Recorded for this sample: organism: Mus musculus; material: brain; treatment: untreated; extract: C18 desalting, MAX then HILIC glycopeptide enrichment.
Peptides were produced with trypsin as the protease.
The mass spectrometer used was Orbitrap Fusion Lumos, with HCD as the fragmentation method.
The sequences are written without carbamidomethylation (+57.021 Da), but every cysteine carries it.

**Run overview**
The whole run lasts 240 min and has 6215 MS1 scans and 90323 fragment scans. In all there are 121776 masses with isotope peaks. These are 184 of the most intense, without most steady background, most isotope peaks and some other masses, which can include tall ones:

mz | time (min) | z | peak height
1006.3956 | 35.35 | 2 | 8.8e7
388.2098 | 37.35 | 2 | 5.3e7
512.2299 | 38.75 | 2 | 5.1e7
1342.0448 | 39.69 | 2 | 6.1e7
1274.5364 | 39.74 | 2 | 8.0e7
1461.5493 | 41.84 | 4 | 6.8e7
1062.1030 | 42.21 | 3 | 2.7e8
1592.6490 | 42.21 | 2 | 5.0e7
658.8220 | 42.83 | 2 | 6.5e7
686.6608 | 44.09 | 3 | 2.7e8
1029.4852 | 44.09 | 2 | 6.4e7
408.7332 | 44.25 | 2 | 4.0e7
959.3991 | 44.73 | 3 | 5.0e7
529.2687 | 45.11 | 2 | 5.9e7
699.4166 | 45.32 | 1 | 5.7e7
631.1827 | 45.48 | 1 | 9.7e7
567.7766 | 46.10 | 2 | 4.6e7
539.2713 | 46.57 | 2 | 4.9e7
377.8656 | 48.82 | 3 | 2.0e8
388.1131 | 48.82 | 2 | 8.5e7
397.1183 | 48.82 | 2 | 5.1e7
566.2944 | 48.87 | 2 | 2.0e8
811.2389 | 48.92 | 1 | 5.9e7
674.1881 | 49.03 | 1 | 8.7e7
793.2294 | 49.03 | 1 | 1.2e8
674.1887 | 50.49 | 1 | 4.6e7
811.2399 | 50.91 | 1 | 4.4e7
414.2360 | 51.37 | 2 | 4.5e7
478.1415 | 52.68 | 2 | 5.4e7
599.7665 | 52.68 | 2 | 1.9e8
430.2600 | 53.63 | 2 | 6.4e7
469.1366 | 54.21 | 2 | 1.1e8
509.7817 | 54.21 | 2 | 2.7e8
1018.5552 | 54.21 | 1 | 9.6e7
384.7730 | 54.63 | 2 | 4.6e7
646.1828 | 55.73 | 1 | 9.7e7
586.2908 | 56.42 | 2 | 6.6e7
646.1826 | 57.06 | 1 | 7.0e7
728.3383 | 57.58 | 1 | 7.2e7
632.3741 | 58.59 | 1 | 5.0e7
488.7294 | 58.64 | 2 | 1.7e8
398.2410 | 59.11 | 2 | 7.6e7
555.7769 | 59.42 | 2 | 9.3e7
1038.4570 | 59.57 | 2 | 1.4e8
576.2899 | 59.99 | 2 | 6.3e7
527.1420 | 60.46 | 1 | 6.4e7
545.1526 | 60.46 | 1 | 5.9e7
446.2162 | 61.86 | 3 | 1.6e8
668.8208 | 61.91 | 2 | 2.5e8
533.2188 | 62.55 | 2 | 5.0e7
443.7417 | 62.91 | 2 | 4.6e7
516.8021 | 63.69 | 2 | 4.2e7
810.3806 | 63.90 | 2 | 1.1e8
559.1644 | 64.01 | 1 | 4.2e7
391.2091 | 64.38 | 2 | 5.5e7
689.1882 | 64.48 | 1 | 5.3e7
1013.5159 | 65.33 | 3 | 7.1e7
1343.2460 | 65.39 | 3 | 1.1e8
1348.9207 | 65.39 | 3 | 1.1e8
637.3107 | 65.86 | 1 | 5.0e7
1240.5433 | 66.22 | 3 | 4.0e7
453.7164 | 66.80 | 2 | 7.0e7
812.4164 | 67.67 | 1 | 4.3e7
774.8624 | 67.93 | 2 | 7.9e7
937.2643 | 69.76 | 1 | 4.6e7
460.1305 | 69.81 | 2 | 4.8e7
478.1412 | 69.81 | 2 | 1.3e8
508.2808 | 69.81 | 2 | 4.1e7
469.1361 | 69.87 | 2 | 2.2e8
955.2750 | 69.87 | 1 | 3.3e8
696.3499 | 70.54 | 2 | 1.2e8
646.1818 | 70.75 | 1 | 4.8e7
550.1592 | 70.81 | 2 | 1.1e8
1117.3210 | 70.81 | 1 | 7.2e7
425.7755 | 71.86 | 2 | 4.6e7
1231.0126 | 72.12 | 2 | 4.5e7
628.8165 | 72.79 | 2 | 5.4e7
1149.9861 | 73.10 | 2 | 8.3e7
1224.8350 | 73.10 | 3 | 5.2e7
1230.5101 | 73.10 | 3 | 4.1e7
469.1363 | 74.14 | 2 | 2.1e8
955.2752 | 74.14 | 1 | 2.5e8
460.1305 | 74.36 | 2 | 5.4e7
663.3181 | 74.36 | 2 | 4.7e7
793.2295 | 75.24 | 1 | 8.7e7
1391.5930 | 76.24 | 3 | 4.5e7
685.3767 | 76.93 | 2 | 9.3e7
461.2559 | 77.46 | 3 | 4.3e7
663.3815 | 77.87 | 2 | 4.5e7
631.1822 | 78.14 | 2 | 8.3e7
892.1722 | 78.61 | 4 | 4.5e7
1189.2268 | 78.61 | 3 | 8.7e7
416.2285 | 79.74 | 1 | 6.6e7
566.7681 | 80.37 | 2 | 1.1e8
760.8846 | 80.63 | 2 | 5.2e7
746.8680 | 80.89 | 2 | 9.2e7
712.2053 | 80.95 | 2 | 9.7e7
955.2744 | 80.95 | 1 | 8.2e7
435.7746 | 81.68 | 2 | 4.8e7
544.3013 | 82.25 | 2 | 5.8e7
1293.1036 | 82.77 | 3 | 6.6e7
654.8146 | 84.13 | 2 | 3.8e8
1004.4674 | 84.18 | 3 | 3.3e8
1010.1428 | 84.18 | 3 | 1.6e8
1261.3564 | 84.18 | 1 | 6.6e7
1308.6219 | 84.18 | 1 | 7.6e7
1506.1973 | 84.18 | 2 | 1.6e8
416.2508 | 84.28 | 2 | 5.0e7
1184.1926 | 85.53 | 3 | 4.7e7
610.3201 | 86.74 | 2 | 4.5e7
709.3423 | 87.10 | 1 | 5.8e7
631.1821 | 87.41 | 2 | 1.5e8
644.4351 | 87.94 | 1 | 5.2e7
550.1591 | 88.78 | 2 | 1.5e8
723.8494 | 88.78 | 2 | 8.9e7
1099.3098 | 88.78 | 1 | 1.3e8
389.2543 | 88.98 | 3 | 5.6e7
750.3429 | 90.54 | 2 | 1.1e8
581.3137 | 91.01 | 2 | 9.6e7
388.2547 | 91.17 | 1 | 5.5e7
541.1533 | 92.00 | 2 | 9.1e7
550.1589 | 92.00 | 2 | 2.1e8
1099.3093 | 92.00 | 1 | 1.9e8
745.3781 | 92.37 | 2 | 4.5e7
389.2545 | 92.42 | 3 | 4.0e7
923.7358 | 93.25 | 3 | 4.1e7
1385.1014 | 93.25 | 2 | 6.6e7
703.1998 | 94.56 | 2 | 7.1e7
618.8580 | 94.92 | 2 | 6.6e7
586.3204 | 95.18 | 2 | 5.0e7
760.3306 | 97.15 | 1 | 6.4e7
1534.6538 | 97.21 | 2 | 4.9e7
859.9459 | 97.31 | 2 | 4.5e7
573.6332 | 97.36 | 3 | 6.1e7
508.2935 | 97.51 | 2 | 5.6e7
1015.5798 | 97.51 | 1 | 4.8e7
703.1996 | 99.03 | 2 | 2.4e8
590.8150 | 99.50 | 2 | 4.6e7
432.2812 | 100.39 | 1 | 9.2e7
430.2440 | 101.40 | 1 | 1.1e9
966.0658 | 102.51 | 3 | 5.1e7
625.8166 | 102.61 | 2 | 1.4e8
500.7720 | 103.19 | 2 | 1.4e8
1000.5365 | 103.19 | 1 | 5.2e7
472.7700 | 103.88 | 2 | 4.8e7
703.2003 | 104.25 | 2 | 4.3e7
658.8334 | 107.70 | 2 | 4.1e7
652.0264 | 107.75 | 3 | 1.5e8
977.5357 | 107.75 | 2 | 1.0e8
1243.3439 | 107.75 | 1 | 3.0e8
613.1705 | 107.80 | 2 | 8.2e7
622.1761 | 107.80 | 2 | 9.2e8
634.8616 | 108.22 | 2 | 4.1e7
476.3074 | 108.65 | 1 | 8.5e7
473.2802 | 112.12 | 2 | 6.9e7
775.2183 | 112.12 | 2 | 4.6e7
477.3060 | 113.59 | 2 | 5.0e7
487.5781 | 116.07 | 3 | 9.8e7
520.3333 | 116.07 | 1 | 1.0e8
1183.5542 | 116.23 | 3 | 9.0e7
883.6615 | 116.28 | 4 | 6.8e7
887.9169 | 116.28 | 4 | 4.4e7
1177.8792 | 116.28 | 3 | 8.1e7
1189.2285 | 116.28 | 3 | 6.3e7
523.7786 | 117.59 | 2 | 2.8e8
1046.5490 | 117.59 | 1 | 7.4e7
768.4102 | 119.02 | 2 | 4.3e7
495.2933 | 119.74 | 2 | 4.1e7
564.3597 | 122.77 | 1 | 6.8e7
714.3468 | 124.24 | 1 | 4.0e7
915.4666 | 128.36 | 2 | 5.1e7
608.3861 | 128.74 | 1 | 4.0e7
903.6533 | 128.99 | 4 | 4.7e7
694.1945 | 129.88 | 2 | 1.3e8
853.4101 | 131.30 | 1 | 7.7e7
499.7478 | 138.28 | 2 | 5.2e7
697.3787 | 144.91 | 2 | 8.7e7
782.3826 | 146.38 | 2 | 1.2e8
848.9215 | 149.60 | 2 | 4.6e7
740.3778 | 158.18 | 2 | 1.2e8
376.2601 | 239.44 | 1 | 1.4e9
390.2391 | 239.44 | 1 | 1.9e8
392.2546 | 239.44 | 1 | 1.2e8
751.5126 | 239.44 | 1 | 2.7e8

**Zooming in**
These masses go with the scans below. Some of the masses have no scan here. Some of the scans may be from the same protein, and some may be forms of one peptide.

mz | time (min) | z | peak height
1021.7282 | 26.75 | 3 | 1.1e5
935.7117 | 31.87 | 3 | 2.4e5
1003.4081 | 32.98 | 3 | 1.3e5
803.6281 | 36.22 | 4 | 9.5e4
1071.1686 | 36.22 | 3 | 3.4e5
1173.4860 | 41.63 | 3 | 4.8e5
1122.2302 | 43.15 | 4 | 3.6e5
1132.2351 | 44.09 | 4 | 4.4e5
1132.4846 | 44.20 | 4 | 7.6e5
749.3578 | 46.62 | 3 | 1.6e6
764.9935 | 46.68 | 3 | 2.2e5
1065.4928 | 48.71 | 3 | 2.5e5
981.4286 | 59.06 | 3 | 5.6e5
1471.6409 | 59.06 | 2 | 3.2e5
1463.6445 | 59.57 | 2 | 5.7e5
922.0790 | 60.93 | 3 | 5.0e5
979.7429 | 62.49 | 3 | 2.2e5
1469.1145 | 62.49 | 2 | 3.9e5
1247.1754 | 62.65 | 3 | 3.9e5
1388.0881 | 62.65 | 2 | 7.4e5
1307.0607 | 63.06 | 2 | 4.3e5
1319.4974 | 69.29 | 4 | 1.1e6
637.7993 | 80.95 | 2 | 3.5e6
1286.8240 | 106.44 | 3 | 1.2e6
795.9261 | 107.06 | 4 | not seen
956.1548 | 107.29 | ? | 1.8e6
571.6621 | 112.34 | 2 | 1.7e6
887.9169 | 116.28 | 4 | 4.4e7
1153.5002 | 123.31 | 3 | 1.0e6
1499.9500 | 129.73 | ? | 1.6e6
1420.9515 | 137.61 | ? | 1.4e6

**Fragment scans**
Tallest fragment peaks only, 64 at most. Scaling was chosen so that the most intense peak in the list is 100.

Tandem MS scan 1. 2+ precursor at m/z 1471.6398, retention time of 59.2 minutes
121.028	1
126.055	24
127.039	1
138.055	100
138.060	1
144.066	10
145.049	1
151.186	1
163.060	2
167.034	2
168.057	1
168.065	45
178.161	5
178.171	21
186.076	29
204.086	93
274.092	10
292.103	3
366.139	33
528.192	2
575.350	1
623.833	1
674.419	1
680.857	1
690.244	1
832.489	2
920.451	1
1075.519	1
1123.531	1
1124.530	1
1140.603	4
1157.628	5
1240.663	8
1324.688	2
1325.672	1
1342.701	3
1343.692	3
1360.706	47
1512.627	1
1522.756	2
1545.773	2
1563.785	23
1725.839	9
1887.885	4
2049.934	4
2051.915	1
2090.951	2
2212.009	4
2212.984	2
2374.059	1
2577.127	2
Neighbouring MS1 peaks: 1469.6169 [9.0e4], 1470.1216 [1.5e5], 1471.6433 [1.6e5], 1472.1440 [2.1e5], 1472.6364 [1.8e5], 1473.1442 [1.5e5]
Ranked matches:
1. NPNGTVTVISR with an N-glycan of about 1785 Da, composition not settled, probable
Source protein: Nectin-1 (Nectin1, Q9JKF6)
Peak annotations:
- ox HexNAc fragment, 138.055
- ox HexNAc, 204.086
- Y1, 1360.706
- ox HexNAc-2H2O, 168.065
- ox HexHexNAc, 366.139
- ox HexNAc-H2O, 186.076
- Y2, 1563.785
- ox HexNAc fragment, 144.066
- Y3, 1725.839
- Y0, 1157.628
- Y5, 2049.934
- Y4, 1887.885
- y8, 832.489
- ox Hex2HexNAc, 528.192
- y5, 575.350
- y6, 674.419
- Y1^2, 680.857

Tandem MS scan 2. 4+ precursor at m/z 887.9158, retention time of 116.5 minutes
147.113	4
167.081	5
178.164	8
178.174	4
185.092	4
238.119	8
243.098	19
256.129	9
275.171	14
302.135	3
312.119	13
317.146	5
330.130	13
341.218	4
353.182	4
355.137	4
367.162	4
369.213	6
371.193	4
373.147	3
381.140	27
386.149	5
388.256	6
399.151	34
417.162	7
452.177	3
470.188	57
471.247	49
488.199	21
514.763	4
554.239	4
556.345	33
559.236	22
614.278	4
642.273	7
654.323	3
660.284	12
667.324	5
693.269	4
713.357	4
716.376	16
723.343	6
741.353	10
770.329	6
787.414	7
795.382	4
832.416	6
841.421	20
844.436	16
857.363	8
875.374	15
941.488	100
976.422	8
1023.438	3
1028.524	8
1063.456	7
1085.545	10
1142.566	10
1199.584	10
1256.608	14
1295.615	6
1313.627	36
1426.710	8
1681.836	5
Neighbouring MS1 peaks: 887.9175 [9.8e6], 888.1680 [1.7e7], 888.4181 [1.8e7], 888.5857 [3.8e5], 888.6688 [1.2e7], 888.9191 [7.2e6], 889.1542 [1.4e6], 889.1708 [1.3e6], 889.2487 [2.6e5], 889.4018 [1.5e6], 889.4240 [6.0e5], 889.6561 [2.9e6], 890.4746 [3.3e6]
Ranked matches: not identified

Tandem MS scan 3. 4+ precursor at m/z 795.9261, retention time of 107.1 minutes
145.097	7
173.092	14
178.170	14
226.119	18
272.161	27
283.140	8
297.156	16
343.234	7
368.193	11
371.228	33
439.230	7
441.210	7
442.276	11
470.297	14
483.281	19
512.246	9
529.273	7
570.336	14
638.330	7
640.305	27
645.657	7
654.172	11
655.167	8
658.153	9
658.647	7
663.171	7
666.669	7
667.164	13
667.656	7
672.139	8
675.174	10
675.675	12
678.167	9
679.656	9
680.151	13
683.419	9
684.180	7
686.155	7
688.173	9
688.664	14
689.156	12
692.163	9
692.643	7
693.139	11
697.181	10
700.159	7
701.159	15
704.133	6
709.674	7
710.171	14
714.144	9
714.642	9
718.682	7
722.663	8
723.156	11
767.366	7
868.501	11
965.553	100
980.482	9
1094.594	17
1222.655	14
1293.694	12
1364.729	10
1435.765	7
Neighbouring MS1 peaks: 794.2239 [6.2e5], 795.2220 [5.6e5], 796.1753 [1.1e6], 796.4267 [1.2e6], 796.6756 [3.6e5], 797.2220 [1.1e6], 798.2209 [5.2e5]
Ranked matches:
1. TAVVVPQSQAQPATAPQAAAAQEPGQIQAPVR, probable
Source protein: AP2-associated protein kinase 1 (Aak1, Q3UHJ0)
Peak annotations:
- y9, 965.553
- b4, 371.228
- internal-PQSQAQ, 640.305
- b3, 272.161
- y9^2, 483.281
- internal-PQ, 226.119
- y10, 1094.594
- internal-AQP, 297.156
- b2, 173.092
- b5, 470.297
- y5, 570.336
- y11, 1222.655
- y12, 1293.694
- internal-AQPA, 368.193
- y8, 868.501
- y4, 442.276
- y13, 1364.729
- y6, 683.419
- internal-PQSQA, 512.246
- internal-PGQ, 283.140
- internal-PQSQ, 441.210
- a4, 343.234
- internal-PQAAA, 439.230
- a2, 145.097
- y14, 1435.765

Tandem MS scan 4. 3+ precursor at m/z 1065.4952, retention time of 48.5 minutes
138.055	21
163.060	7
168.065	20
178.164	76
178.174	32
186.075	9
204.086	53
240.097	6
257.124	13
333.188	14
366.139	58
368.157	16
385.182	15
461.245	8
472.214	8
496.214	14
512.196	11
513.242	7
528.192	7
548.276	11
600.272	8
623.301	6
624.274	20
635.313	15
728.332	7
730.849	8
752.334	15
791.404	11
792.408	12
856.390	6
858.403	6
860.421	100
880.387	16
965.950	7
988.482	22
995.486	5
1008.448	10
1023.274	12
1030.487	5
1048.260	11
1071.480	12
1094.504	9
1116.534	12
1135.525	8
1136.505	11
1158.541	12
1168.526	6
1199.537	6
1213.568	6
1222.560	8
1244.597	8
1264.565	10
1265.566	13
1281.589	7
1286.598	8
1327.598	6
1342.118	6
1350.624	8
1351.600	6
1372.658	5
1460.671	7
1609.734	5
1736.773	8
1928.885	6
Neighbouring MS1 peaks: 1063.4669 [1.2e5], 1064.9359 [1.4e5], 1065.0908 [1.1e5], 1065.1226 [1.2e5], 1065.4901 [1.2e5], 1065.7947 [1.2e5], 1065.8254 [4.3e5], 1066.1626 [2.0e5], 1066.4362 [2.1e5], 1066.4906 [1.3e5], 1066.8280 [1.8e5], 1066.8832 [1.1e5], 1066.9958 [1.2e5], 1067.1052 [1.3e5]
Ranked matches:
1. [-17.0265]-QQQQQQQQQQSQQQSQQQQPQSSQGTR, confident
Source protein: Protein kinase C binding protein 1 (Zmynd8, Q80Y82)
Peak annotations:
- y8, 860.421
- y9, 988.482
- b5, 624.274
- b3, 368.157
- b7, 880.387
- b6, 752.334
- internal-QQQ, 385.182
- y6, 635.313
- b4, 496.214
- y3, 333.188
- b10 M+1, 1265.566
- y10, 1116.534
- b9, 1136.505
- y5, 548.276
- b10, 1264.565
- b8, 1008.448
- y11, 1244.597
- internal-QQQS, 472.214
- y4, 461.245
- internal-QQQQ, 513.242
- y17^2, 965.950
- y21-NH3^2, 1213.568
- b2, 240.097
- b11, 1351.600
- y15^2, 858.403
- y12, 1372.658

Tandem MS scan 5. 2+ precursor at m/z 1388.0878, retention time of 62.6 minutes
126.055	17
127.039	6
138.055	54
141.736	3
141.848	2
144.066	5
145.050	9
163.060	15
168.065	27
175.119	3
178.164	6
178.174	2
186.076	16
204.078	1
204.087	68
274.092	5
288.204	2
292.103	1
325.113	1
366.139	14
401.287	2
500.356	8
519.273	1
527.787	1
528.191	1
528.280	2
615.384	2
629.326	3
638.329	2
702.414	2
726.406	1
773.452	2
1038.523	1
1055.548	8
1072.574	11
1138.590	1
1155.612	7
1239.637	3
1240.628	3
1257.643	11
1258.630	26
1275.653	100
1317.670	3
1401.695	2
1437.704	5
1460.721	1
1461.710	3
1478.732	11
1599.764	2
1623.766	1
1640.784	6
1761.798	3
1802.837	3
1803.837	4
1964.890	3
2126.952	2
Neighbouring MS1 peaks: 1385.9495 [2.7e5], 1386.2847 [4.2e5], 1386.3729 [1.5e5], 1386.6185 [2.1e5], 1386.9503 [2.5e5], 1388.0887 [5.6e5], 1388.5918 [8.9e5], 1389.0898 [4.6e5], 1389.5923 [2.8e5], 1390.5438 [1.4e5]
Ranked matches:
1. QGNASDVILR plus an N-glycan near 1703 Da; its composition is open, probable
Source protein: BTB/POZ domain-containing protein 17 (Btbd17, Q9DB72)
Peak annotations:
- Y1, 1275.653
- ox HexNAc, 204.087
- ox HexNAc fragment, 138.055
- ox HexNAc-2H2O, 168.065
- ox HexNAc-H2O, 186.076
- ox HexHexNAc, 366.139
- Y2, 1478.732
- Y0, 1072.574
- y4, 500.356
- Y3, 1640.784
- ox HexNAc fragment, 144.066
- Y4 M+1, 1803.837
- y1, 175.119
- Y4, 1802.837
- Y5, 1964.890
- y7, 773.452
- y3, 401.287
- y6, 702.414
- Y1^2, 638.329
- y2, 288.204
- y5, 615.384
- ox Hex2HexNAc, 528.191

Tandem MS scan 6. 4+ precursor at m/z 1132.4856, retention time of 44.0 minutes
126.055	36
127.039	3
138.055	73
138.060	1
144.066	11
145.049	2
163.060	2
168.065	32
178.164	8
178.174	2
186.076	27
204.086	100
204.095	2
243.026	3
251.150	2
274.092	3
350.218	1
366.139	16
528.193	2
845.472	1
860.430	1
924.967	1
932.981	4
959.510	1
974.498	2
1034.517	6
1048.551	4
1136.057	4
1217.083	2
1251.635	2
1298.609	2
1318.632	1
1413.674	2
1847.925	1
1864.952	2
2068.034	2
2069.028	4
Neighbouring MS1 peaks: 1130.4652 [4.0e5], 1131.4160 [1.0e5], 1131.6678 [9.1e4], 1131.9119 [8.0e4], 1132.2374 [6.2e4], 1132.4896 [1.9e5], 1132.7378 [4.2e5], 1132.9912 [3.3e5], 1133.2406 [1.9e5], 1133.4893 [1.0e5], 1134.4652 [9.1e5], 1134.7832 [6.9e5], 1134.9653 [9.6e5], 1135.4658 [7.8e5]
Ranked matches:
1. IHVAGGTHSVNQTVNK plus an N-glycan near 2864 Da; its composition is open, taking the precursor as the M+1 isotope peak, probable
Source protein: Receptor-type tyrosine-protein phosphatase eta (Ptprj, Q64455)
Peak annotations:
- ox HexNAc, 204.086
- ox HexNAc fragment, 138.055
- ox HexNAc-2H2O, 168.065
- ox HexNAc-H2O, 186.076
- ox HexHexNAc, 366.139
- ox HexNAc fragment, 144.066
- Y2^2, 1034.517
- Y1^2, 932.981
- Y2 M+1, 2069.028
- Y1, 1864.952
- Y2, 2068.034
- ox Hex2HexNAc, 528.193
- b2, 251.150
- b9, 860.430
- b3, 350.218
- b10, 959.510

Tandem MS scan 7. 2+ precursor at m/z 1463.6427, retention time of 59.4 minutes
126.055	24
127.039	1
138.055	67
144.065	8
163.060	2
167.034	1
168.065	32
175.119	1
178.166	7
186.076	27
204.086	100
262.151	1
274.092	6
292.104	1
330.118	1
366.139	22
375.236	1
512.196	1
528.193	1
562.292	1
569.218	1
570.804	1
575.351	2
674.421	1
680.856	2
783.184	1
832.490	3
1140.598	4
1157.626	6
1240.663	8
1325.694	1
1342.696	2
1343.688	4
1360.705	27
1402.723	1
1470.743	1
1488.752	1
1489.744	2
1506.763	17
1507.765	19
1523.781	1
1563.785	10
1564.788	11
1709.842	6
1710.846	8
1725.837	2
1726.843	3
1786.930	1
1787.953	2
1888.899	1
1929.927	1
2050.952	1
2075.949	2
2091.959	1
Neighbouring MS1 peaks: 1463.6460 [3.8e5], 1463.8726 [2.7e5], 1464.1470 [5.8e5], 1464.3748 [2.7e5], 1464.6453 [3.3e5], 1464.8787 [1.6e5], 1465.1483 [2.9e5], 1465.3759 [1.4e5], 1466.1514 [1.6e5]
Ranked matches:
1. NPNGTVTVISR, glycosylated (about 1769 Da of glycan, composition uncertain), probable
Source protein: Nectin-1 (Nectin1, Q9JKF6)
Peak annotations:
- ox HexNAc, 204.086
- ox HexNAc fragment, 138.055
- ox HexNAc-2H2O, 168.065
- Y1, 1360.705
- ox HexNAc-H2O, 186.076
- ox HexHexNAc, 366.139
- Y1+Fuc M+1, 1507.765
- Y1+Fuc, 1506.763
- Y2 M+1, 1564.788
- Y2, 1563.785
- ox HexNAc fragment, 144.065
- Y2+Fuc M+1, 1710.846
- Y0, 1157.626
- Y2+Fuc, 1709.842
- Y3 M+1, 1726.843
- y8, 832.490
- Y3, 1725.837
- Y1^2, 680.856
- y5, 575.351
- ox HexHexNAcFuc, 512.196
- y6, 674.421
- ox Hex2HexNAc, 528.193
- y3, 375.236
- y1, 175.119
- y2, 262.151

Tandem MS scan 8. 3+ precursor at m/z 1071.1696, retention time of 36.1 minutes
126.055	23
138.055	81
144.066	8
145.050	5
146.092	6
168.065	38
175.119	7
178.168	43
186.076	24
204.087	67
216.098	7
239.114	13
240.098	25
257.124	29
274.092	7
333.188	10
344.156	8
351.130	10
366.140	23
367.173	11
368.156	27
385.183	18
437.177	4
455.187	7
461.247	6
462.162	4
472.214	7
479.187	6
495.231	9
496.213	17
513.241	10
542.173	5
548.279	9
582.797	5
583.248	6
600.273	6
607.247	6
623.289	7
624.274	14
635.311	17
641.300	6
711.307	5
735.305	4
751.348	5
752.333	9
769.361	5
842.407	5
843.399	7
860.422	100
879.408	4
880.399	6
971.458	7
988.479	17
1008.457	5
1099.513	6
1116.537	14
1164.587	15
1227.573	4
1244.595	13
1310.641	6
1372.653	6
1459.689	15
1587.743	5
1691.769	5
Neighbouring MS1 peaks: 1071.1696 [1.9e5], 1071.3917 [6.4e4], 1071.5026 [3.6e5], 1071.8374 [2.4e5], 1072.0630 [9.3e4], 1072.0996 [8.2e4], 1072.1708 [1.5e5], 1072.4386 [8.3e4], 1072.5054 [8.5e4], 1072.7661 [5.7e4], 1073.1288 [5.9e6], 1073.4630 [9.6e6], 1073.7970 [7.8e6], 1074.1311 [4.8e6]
Compared with scan 4, the neutral mass is about 17.02 Da heavier. Shared peaks include that scan's y4, y5, y6, y8, y9, y10, y11 and y12. Shifted by that mass: scan 4's b2 to 257.124, b3 to 385.183, b4 to 513.241, b5 to 641.300, b6 to 769.361.
Ranked matches:
1. QQQQQQQQQQSQQQSQQQQPQSSQGTR, confident
Source protein: Protein kinase C binding protein 1 (Zmynd8, Q80Y82)
Peak annotations:
- y8, 860.422
- b2, 257.124
- b3-NH3, 368.156
- b2-NH3, 240.098
- b3, 385.183
- b4-NH3, 496.213
- y9, 988.479
- y6, 635.311
- y13, 1459.689
- b5-NH3, 624.274
- y10, 1116.537
- b2-H2O, 239.114
- y11, 1244.595
- b3-H2O, 367.173
- y3, 333.188
- b4, 513.241
- b4-H2O, 495.231
- y5, 548.279
- b6-NH3, 752.333
- internal-QQS, 344.156
- internal-QS, 216.098
- y1, 175.119
- y8-NH3, 843.399
- y9-NH3, 971.458
- internal-QQQS, 472.214
- b5-H2O, 623.289
- y12, 1372.653
- y10-NH3, 1099.513
- b5, 641.300
- b7-NH3, 880.399
- y4, 461.247
- b6-H2O, 751.348
- b8-NH3, 1008.457
- b6, 769.361
- y14, 1587.743
- y8-H2O, 842.407
- y11-NH3, 1227.573
- b7-H2O, 879.408

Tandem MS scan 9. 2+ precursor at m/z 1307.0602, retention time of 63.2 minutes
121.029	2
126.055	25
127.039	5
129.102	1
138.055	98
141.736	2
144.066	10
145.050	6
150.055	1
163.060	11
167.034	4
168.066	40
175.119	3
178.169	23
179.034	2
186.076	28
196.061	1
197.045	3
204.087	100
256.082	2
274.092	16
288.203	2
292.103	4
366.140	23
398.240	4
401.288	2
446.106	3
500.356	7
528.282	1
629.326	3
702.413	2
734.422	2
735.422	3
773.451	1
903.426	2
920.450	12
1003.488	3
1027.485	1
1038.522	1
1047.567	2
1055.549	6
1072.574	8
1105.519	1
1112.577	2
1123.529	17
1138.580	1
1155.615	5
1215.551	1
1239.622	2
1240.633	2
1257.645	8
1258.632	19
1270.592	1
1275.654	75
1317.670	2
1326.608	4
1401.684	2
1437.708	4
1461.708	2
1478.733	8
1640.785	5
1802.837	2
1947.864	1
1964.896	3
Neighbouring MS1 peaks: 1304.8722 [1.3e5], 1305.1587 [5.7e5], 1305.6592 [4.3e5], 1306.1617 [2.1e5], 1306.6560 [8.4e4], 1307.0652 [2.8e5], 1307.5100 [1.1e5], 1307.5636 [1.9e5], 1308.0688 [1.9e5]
Ranked matches:
1. QGNASDVILR carrying about 1541 Da of N-glycan of unsettled composition, probable
Source protein: BTB/POZ domain-containing protein 17 (Btbd17, Q9DB72)
Peak annotations:
- ox HexNAc, 204.087
- ox HexNAc fragment, 138.055
- Y1, 1275.654
- ox HexNAc-2H2O, 168.066
- ox HexNAc-H2O, 186.076
- ox HexHexNAc, 366.140
- ox HexNAc fragment, 144.066
- Y0, 1072.574
- Y2, 1478.733
- y4, 500.356
- Y3, 1640.785
- Y5, 1964.896
- y1, 175.119
- y6, 702.413
- Y4, 1802.837
- y3, 401.288
- y2, 288.203
- y7, 773.451

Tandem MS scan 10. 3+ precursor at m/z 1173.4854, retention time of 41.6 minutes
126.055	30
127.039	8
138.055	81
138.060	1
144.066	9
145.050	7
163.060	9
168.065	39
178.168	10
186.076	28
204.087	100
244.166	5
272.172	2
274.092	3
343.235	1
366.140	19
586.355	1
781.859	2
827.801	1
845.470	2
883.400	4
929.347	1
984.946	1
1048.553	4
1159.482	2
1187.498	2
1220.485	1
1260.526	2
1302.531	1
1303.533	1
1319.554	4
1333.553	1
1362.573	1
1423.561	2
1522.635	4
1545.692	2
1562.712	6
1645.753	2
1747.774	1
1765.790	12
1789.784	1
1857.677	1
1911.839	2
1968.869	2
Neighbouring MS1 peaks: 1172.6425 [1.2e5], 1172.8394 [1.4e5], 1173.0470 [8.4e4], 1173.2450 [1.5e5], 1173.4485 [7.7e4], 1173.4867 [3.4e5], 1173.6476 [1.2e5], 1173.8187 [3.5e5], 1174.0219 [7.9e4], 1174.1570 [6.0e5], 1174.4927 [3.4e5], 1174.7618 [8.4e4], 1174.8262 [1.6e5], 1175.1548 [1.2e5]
Ranked matches:
1. GSCVNNSEEKDVPK plus an N-glycan near 1956 Da; its composition is open, probable
Source protein: Ephrin type-A receptor 4 (Epha4, Q03137)
Peak annotations:
- ox HexNAc, 204.087
- ox HexNAc fragment, 138.055
- ox HexNAc-2H2O, 168.065
- ox HexNAc-H2O, 186.076
- ox HexHexNAc, 366.140
- Y1, 1765.790
- ox HexNAc fragment, 144.066
- Y0, 1562.712
- y2, 244.166
- b12, 1319.554
- Y1^2, 883.400
- Y0^2, 781.859
- Y2, 1968.869
- Y1+Fuc, 1911.839
- b12-NH3 M+1, 1303.533
- y3, 343.235
- b11, 1220.485
- y5, 586.355
- Y2^2, 984.946
- b12-NH3, 1302.531

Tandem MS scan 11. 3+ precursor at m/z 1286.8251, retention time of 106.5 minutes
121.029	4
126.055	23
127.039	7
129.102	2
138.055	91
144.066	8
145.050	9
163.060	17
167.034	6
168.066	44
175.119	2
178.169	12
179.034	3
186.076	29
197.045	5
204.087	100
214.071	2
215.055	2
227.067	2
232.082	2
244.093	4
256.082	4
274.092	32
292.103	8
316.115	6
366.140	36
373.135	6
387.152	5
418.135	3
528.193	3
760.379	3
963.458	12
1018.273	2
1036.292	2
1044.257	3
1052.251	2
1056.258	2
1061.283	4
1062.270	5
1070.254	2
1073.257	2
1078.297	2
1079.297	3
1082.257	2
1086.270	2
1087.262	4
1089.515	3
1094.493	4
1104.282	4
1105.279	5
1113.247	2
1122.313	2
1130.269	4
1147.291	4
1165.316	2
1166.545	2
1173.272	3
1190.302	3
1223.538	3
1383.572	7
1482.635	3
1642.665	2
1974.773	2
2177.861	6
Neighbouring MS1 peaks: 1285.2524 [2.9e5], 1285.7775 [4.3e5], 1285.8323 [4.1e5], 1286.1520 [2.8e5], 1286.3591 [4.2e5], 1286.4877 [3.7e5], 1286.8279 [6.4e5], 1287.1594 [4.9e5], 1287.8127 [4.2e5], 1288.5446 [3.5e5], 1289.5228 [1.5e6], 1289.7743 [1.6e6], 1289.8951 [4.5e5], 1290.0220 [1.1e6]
Ranked matches:
1. DQEYCVCEMPCNLTR with an N-glycan of about 1882 Da, composition not settled, taking the precursor as the M+2 isotope peak, probable
Source protein: Acid-sensing ion channel 1 (Asic1, Q6NXK8)
Peak annotations:
- ox HexNAc, 204.087
- ox HexNAc fragment, 138.055
- ox HexNAc-2H2O, 168.066
- ox HexHexNAc, 366.140
- ox NeuAc-H2O, 274.092
- ox HexNAc-H2O, 186.076
- ox NeuAc, 292.103
- ox HexNAc fragment, 144.066
- b3, 373.135
- Y1, 2177.861
- b2, 244.093
- ox Hex2HexNAc, 528.193
- y6, 760.379
- b2-NH3, 227.067
- y1, 175.119
- Y0, 1974.773

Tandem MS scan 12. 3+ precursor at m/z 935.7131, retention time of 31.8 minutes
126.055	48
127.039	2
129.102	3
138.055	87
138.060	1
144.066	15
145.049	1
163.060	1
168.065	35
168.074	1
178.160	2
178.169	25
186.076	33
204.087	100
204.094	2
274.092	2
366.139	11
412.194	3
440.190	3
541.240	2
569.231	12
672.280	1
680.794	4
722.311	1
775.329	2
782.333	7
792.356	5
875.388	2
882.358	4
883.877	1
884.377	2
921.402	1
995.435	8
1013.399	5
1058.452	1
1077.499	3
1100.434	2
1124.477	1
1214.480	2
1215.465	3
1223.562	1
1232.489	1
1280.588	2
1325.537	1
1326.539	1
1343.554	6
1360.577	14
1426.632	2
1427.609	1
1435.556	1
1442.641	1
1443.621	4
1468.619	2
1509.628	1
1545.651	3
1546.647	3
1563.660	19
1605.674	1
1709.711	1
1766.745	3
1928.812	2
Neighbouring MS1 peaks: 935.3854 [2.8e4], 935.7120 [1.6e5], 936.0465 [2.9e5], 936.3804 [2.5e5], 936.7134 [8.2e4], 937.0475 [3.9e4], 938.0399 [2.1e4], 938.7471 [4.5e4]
Ranked matches:
1. STNHEPSEMSN[+1444.5339]K, probable
Source protein: Cerebellin-4 (Cbln4, Q8BME9)
Peak annotations:
- ox HexNAc, 204.087
- ox HexNAc fragment, 138.055
- ox HexNAc-2H2O, 168.065
- ox HexNAc-H2O, 186.076
- Y1, 1563.660
- ox HexNAc fragment, 144.066
- Y0, 1360.577
- b5, 569.231
- ox HexHexNAc, 366.139
- Y1^2, 782.333
- y7, 792.356
- b9, 1013.399
- Y0^2, 680.794
- b8, 882.358
- Y2, 1766.745
- b4, 440.190
- y1-H2O, 129.102
- a4, 412.194
- y7-NH3, 775.329
- b10, 1100.434
- b11, 1214.480
- Y2^2 M+1, 884.377
- a5, 541.240
- Y2^2, 883.877
- Y1+Fuc, 1709.711
- y8, 921.402
- y9, 1058.452

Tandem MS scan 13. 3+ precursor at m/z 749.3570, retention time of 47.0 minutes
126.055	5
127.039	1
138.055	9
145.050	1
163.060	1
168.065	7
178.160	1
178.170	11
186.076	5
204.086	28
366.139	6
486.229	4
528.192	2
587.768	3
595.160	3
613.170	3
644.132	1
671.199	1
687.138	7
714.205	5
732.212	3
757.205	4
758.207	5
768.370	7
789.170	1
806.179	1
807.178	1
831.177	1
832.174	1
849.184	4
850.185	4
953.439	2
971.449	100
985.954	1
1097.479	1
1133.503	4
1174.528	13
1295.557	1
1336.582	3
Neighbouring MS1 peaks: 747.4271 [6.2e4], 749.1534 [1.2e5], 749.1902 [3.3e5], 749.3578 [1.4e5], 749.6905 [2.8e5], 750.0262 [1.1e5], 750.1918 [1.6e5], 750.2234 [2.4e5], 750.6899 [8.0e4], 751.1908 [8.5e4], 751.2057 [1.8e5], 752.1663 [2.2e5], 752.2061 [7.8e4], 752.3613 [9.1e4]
Ranked matches:
1. RPEAVQNTSVDASEDQKDEK, possible
Source protein: cGMP-dependent 3',5'-cyclic phosphodiesterase (Pde2a, Q922S4), if the peptide is right
Peak annotations:
- b18^2, 985.954

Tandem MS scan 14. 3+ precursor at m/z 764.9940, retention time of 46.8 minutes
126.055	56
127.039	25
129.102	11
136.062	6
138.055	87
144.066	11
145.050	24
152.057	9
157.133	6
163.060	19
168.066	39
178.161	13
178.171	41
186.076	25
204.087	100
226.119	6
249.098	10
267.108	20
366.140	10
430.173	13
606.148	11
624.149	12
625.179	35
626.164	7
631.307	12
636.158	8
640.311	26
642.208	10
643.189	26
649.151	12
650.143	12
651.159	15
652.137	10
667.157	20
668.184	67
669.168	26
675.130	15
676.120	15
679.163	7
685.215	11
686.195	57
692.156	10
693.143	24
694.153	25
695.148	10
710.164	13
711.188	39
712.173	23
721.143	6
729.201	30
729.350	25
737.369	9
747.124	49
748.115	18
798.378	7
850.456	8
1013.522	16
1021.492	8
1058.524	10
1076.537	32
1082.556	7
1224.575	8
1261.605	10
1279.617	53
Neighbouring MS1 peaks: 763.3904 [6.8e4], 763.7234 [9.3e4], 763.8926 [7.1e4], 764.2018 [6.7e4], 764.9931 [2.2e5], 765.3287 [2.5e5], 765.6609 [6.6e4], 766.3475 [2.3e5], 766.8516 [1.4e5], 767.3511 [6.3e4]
Ranked matches:
1. EHYLSSVN[+1216.4229]K, probable
Source protein: Plexin-A2 (Plxna2, P70207)
Peak annotations:
- ox HexNAc, 204.087
- ox HexNAc fragment, 138.055
- Y1, 1279.617
- ox HexNAc-2H2O, 168.066
- Y0, 1076.537
- Y1^2, 640.311
- ox HexNAc-H2O, 186.076
- b2, 267.108
- b3, 430.173
- ox HexNAc fragment, 144.066
- y1-H2O, 129.102
- b2-H2O, 249.098
- ox HexHexNAc, 366.140
- b7-H2O, 798.378

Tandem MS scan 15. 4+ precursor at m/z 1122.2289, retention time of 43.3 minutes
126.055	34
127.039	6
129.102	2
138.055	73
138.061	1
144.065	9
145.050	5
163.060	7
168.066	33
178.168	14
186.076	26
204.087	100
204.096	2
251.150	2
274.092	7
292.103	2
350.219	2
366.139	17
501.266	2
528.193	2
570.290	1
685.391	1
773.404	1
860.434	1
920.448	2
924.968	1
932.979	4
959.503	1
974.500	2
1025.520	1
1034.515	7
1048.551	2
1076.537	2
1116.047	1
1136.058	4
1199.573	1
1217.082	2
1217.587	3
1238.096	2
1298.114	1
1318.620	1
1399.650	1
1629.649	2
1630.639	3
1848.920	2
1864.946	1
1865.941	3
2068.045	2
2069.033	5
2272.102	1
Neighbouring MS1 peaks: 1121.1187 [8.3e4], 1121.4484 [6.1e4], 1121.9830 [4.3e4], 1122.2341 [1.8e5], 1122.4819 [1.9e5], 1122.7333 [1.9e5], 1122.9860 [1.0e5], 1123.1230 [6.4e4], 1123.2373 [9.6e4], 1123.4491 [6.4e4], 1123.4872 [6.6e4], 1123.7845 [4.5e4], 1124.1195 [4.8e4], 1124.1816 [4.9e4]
Ranked matches:
1. IHVAGGTHSVNQTVNK plus an N-glycan near 2823 Da; its composition is open, taking the precursor as the M+1 isotope peak, probable
Source protein: Receptor-type tyrosine-protein phosphatase eta (Ptprj, Q64455)
Peak annotations:
- ox HexNAc, 204.087
- ox HexNAc fragment, 138.055
- ox HexNAc-2H2O, 168.066
- ox HexNAc-H2O, 186.076
- ox HexHexNAc, 366.139
- ox HexNAc fragment, 144.065
- Y2^2, 1034.515
- Y1^2, 932.979
- Y1 M+1, 1865.941
- b3, 350.219
- y1-H2O, 129.102
- b2, 251.150
- ox Hex2HexNAc, 528.193
- Y1, 1864.946
- b10, 959.503
- b8, 773.404
- b9, 860.434

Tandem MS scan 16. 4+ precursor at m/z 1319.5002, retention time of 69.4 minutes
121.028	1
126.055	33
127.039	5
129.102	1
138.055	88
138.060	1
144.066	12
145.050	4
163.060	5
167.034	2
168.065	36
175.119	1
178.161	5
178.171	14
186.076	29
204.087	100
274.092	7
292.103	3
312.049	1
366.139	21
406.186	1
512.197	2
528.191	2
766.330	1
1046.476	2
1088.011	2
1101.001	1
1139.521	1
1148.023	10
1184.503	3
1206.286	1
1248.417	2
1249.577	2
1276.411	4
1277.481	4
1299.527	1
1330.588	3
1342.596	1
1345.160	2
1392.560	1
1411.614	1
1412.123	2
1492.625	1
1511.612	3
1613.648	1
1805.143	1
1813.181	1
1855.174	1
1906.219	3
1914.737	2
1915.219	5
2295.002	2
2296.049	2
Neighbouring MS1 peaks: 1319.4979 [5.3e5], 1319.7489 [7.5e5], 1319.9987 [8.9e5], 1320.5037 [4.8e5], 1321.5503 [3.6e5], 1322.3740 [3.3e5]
Ranked matches: unassigned

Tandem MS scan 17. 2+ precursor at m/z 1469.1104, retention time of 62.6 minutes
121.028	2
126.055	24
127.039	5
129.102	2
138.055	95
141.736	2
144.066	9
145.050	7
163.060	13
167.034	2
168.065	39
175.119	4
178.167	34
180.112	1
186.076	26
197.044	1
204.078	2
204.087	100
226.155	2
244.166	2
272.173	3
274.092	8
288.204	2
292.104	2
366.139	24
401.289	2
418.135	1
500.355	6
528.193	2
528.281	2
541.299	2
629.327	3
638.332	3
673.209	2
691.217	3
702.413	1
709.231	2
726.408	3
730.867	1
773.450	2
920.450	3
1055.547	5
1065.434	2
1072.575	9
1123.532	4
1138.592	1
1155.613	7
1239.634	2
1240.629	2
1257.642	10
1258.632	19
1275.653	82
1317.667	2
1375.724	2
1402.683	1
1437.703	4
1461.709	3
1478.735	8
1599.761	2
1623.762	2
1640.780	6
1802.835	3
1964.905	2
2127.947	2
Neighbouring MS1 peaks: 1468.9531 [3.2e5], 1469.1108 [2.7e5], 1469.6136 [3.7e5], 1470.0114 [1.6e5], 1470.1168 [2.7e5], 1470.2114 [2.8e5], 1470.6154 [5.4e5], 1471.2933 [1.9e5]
Ranked matches:
1. QGNASDVILR with an N-glycan of about 1865 Da, composition not settled, probable
Source protein: BTB/POZ domain-containing protein 17 (Btbd17, Q9DB72)
Peak annotations:
- ox HexNAc, 204.087
- ox HexNAc fragment, 138.055
- Y1, 1275.653
- ox HexNAc-2H2O, 168.065
- ox HexNAc-H2O, 186.076
- ox HexHexNAc, 366.139
- Y0, 1072.575
- ox HexNAc fragment, 144.066
- Y2, 1478.735
- y4, 500.355
- Y3, 1640.780
- y1, 175.119
- Y1^2, 638.332
- Y4, 1802.835
- ox Hex2HexNAc, 528.193
- y7, 773.450
- Y5, 1964.905
- y2, 288.204
- y3, 401.289
- y6, 702.413

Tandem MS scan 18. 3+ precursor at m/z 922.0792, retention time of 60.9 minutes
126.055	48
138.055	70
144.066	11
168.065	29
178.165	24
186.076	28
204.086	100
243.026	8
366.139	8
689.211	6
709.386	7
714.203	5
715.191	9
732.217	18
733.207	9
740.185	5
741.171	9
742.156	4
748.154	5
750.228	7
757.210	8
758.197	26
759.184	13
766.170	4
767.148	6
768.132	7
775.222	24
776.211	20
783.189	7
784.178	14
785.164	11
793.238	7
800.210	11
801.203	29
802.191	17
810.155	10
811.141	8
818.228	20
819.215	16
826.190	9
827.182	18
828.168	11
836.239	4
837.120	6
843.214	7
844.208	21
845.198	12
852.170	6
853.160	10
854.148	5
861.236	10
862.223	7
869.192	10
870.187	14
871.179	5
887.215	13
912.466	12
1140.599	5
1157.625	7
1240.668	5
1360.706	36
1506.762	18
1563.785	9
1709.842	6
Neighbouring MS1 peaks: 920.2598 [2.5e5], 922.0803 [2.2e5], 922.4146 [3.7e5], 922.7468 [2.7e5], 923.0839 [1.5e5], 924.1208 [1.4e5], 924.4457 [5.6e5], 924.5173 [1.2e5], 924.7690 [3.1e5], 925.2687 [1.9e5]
Ranked matches: unassigned

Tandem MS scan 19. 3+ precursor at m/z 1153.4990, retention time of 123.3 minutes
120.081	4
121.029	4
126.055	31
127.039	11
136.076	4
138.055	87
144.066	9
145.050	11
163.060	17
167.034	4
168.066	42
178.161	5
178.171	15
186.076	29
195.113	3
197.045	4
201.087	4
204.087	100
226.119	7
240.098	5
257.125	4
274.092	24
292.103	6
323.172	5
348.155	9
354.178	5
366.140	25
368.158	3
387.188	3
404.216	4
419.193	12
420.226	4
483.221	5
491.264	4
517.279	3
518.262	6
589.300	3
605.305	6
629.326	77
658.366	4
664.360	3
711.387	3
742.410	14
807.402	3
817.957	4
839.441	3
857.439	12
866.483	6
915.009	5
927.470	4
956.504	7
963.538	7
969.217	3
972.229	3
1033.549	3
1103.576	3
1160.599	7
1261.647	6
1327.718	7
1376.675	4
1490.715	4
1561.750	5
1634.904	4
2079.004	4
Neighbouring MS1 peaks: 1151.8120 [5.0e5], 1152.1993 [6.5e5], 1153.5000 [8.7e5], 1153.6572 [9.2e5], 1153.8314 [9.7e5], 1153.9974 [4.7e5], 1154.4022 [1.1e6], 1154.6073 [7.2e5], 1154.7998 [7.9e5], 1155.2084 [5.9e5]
Ranked matches: unassigned

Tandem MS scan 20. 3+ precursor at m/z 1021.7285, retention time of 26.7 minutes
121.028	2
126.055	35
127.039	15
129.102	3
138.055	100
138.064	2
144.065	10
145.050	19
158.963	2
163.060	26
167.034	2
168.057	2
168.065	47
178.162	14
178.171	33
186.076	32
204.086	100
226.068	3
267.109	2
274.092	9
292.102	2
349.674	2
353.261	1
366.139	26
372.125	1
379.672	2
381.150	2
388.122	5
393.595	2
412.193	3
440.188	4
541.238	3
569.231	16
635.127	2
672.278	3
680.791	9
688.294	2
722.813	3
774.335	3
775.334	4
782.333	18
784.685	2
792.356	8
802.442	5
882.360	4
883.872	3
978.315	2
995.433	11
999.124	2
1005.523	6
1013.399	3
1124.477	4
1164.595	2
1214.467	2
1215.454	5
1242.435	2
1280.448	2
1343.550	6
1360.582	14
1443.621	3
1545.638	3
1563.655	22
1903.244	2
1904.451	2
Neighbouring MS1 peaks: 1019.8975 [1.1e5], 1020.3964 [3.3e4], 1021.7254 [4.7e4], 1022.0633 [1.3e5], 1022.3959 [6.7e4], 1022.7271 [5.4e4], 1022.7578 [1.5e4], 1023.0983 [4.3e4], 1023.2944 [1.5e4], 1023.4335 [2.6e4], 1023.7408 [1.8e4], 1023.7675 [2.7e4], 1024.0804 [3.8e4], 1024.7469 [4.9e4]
Ranked matches:
1. STNHEPSEMSNK with an N-glycan of about 1703 Da, composition not settled, probable
Source protein: Cerebellin-4 (Cbln4, Q8BME9)
Peak annotations:
- ox HexNAc fragment, 138.055
- ox HexNAc, 204.086
- ox HexNAc-2H2O, 168.065
- ox HexNAc-H2O, 186.076
- ox HexHexNAc, 366.139
- Y1, 1563.655
- Y1^2, 782.333
- b5, 569.231
- Y0, 1360.582
- ox HexNAc fragment, 144.065
- Y0^2, 680.791
- y7, 792.356
- b4, 440.188
- y7-NH3, 775.334
- b8, 882.360
- b9, 1013.399
- y1-H2O, 129.102
- Y2^2, 883.872
- a5, 541.238
- a4, 412.193
- b11, 1214.467
- internal-NHE, 381.150
- internal-HE, 267.109

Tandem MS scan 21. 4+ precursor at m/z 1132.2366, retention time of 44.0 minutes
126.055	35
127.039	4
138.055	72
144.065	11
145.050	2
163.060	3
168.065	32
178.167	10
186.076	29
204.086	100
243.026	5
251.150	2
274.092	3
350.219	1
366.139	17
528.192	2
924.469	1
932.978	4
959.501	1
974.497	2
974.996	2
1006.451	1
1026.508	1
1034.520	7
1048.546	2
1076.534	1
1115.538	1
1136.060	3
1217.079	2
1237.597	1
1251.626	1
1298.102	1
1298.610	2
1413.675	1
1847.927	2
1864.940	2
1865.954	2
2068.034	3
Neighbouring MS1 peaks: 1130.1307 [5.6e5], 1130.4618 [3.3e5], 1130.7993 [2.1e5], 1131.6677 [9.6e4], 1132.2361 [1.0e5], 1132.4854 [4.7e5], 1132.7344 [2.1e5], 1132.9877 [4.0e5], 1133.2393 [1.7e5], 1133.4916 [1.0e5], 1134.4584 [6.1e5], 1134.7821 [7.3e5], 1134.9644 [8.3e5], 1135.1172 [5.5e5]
Ranked matches:
1. IHVAGGTHSVNQTVNK carrying about 2864 Da of N-glycan of unsettled composition, probable
Source protein: Receptor-type tyrosine-protein phosphatase eta (Ptprj, Q64455)
Peak annotations:
- ox HexNAc, 204.086
- ox HexNAc fragment, 138.055
- ox HexNAc-2H2O, 168.065
- ox HexNAc-H2O, 186.076
- ox HexHexNAc, 366.139
- ox HexNAc fragment, 144.065
- Y2^2, 1034.520
- Y1^2, 932.978
- Y2, 2068.034
- Y1 M+1, 1865.954
- ox Hex2HexNAc, 528.192
- Y1, 1864.940
- b2, 251.150
- b3, 350.219
- b10, 959.501
- Y3^2, 1115.538

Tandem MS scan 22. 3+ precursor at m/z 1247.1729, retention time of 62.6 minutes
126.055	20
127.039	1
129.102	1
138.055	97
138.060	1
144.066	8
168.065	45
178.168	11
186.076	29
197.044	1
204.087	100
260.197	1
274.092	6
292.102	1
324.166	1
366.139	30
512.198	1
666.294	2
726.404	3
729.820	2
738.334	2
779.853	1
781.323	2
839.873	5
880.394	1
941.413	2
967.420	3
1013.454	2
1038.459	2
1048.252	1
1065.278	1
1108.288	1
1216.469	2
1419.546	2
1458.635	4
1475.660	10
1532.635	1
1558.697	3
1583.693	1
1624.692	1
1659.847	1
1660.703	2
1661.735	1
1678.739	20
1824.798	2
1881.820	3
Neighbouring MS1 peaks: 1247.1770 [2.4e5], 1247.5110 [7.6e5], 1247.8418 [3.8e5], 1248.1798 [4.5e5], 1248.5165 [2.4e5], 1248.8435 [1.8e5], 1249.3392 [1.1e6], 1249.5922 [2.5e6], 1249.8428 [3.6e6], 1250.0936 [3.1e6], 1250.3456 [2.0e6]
Ranked matches:
1. VSHN[+2262.8143]ASVDMCDLK isolated at M+1, probable
Source protein: Adhesion G-protein coupled receptor G1 (Adgrg1, Q8K209)
Peak annotations:
- ox HexNAc, 204.087
- ox HexNAc fragment, 138.055
- ox HexNAc-2H2O, 168.065
- ox HexHexNAc, 366.139
- ox HexNAc-H2O, 186.076
- Y1, 1678.739
- Y0, 1475.660
- ox HexNAc fragment, 144.066
- ox NeuAc-H2O, 274.092
- Y1^2, 839.873
- Y2, 1881.820
- y8, 967.420
- y6, 781.323
- b9, 941.413
- Y1+Fuc, 1824.798
- y9, 1038.459
- y5, 666.294
- b11, 1216.469
- Y0^2, 738.334
- ox HexHexNAcFuc, 512.198
- y2, 260.197
- ox NeuAc, 292.102
- y7, 880.394
- y1-H2O, 129.102
- b3, 324.166

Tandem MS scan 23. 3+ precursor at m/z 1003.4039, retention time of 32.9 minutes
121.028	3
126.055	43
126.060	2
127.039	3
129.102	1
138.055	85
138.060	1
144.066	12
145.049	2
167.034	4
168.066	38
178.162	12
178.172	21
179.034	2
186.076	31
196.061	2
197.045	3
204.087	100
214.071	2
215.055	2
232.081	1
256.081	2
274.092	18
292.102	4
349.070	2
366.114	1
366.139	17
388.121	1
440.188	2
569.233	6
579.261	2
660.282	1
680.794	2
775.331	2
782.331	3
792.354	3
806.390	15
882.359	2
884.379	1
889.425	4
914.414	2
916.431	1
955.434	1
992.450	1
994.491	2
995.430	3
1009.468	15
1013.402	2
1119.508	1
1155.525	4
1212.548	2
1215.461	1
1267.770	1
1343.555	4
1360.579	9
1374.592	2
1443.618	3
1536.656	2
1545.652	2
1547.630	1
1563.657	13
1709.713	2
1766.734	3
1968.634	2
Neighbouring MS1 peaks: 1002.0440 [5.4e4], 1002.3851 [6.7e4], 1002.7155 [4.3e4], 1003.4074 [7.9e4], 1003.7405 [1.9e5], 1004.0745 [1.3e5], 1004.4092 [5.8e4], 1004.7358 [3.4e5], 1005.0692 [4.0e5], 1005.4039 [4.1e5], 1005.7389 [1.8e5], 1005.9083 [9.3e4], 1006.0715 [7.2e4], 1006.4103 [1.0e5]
Ranked matches:
1. STNHEPSEMSNK, glycosylated (about 1648 Da of glycan, composition uncertain), probable
Source protein: Cerebellin-4 (Cbln4, Q8BME9)
Peak annotations:
- ox HexNAc, 204.087
- ox HexNAc fragment, 138.055
- ox HexNAc-2H2O, 168.066
- ox HexNAc-H2O, 186.076
- ox HexHexNAc, 366.139
- Y1, 1563.657
- ox HexNAc fragment, 144.066
- Y0, 1360.579
- b5, 569.233
- y7, 792.354
- Y1^2, 782.331
- Y2, 1766.734
- b9, 1013.402
- b8, 882.359
- y7-NH3, 775.331
- Y0^2, 680.794
- b4, 440.188
- Y1+Fuc, 1709.713
- y1-H2O, 129.102

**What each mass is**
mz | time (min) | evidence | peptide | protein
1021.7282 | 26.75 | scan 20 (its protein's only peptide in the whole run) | STNHEPSEMSNK with an N-glycan of about 1703 Da, composition not settled | Cbln4 (rests on one peptide)
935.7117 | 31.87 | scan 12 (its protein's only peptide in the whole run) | STNHEPSEMSN[+1444.5339]K | Cbln4 (rests on one peptide)
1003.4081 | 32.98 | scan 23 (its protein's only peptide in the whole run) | STNHEPSEMSNK with an N-glycan of about 1648 Da, composition not settled | Cbln4 (rests on one peptide)
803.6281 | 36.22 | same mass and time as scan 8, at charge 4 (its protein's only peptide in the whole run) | QQQQQQQQQQSQQQSQQQQPQSSQGTR | Zmynd8 (rests on one peptide)
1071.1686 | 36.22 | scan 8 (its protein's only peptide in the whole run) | QQQQQQQQQQSQQQSQQQQPQSSQGTR | Zmynd8 (rests on one peptide)
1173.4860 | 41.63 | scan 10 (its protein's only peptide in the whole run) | GSCVNNSEEKDVPK, glycosylated (about 1956 Da of glycan, composition uncertain) | Epha4 (rests on one peptide)
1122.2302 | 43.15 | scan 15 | IHVAGGTHSVNQTVNK carrying about 2823 Da of N-glycan of unsettled composition, taking the precursor as the M+1 isotope peak | Ptprj
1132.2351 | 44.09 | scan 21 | IHVAGGTHSVNQTVNK, glycosylated (about 2864 Da of glycan, composition uncertain) | Ptprj
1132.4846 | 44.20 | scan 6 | IHVAGGTHSVNQTVNK with an N-glycan of about 2864 Da, composition not settled, taking the precursor as the M+1 isotope peak | Ptprj
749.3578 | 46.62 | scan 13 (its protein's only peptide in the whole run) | RPEAVQNTSVDASEDQKDEK (uncertain) | Pde2a, if the peptide is right (rests on one peptide)
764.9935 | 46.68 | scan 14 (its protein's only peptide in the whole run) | EHYLSSVN[+1216.4229]K | Plxna2 (rests on one peptide)
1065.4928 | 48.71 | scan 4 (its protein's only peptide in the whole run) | [-17.0265]-QQQQQQQQQQSQQQSQQQQPQSSQGTR | Zmynd8 (rests on one peptide)
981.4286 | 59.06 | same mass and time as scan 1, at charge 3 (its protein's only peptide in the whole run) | NPNGTVTVISR, glycosylated (about 1785 Da of glycan, composition uncertain) | Nectin1 (rests on one peptide)
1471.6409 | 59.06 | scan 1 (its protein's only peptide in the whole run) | NPNGTVTVISR, glycosylated (about 1785 Da of glycan, composition uncertain) | Nectin1 (rests on one peptide)
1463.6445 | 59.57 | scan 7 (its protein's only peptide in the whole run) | NPNGTVTVISR with an N-glycan of about 1769 Da, composition not settled | Nectin1 (rests on one peptide)
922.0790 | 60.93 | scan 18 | unlabelled | -
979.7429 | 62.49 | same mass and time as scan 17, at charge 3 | QGNASDVILR, glycosylated (about 1865 Da of glycan, composition uncertain) | Btbd17
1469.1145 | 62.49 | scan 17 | QGNASDVILR with an N-glycan of about 1865 Da, composition not settled | Btbd17
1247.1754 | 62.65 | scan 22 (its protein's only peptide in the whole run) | VSHN[+2262.8143]ASVDMCDLK isolated at M+1 | Adgrg1 (rests on one peptide)
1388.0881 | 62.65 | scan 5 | QGNASDVILR plus an N-glycan near 1703 Da; its composition is open | Btbd17
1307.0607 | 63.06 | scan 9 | QGNASDVILR carrying about 1541 Da of N-glycan of unsettled composition | Btbd17
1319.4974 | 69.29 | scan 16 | unlabelled | -
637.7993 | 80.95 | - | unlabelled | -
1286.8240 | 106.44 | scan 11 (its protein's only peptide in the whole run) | DQEYCVCEMPCNLTR with an N-glycan of about 1882 Da, composition not settled, taking the precursor as the M+2 isotope peak | Asic1 (rests on one peptide)
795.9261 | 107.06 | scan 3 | TAVVVPQSQAQPATAPQAAAAQEPGQIQAPVR | Aak1
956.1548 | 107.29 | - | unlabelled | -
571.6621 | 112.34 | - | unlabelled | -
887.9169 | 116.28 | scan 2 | unlabelled | -
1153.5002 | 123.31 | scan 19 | unlabelled | -
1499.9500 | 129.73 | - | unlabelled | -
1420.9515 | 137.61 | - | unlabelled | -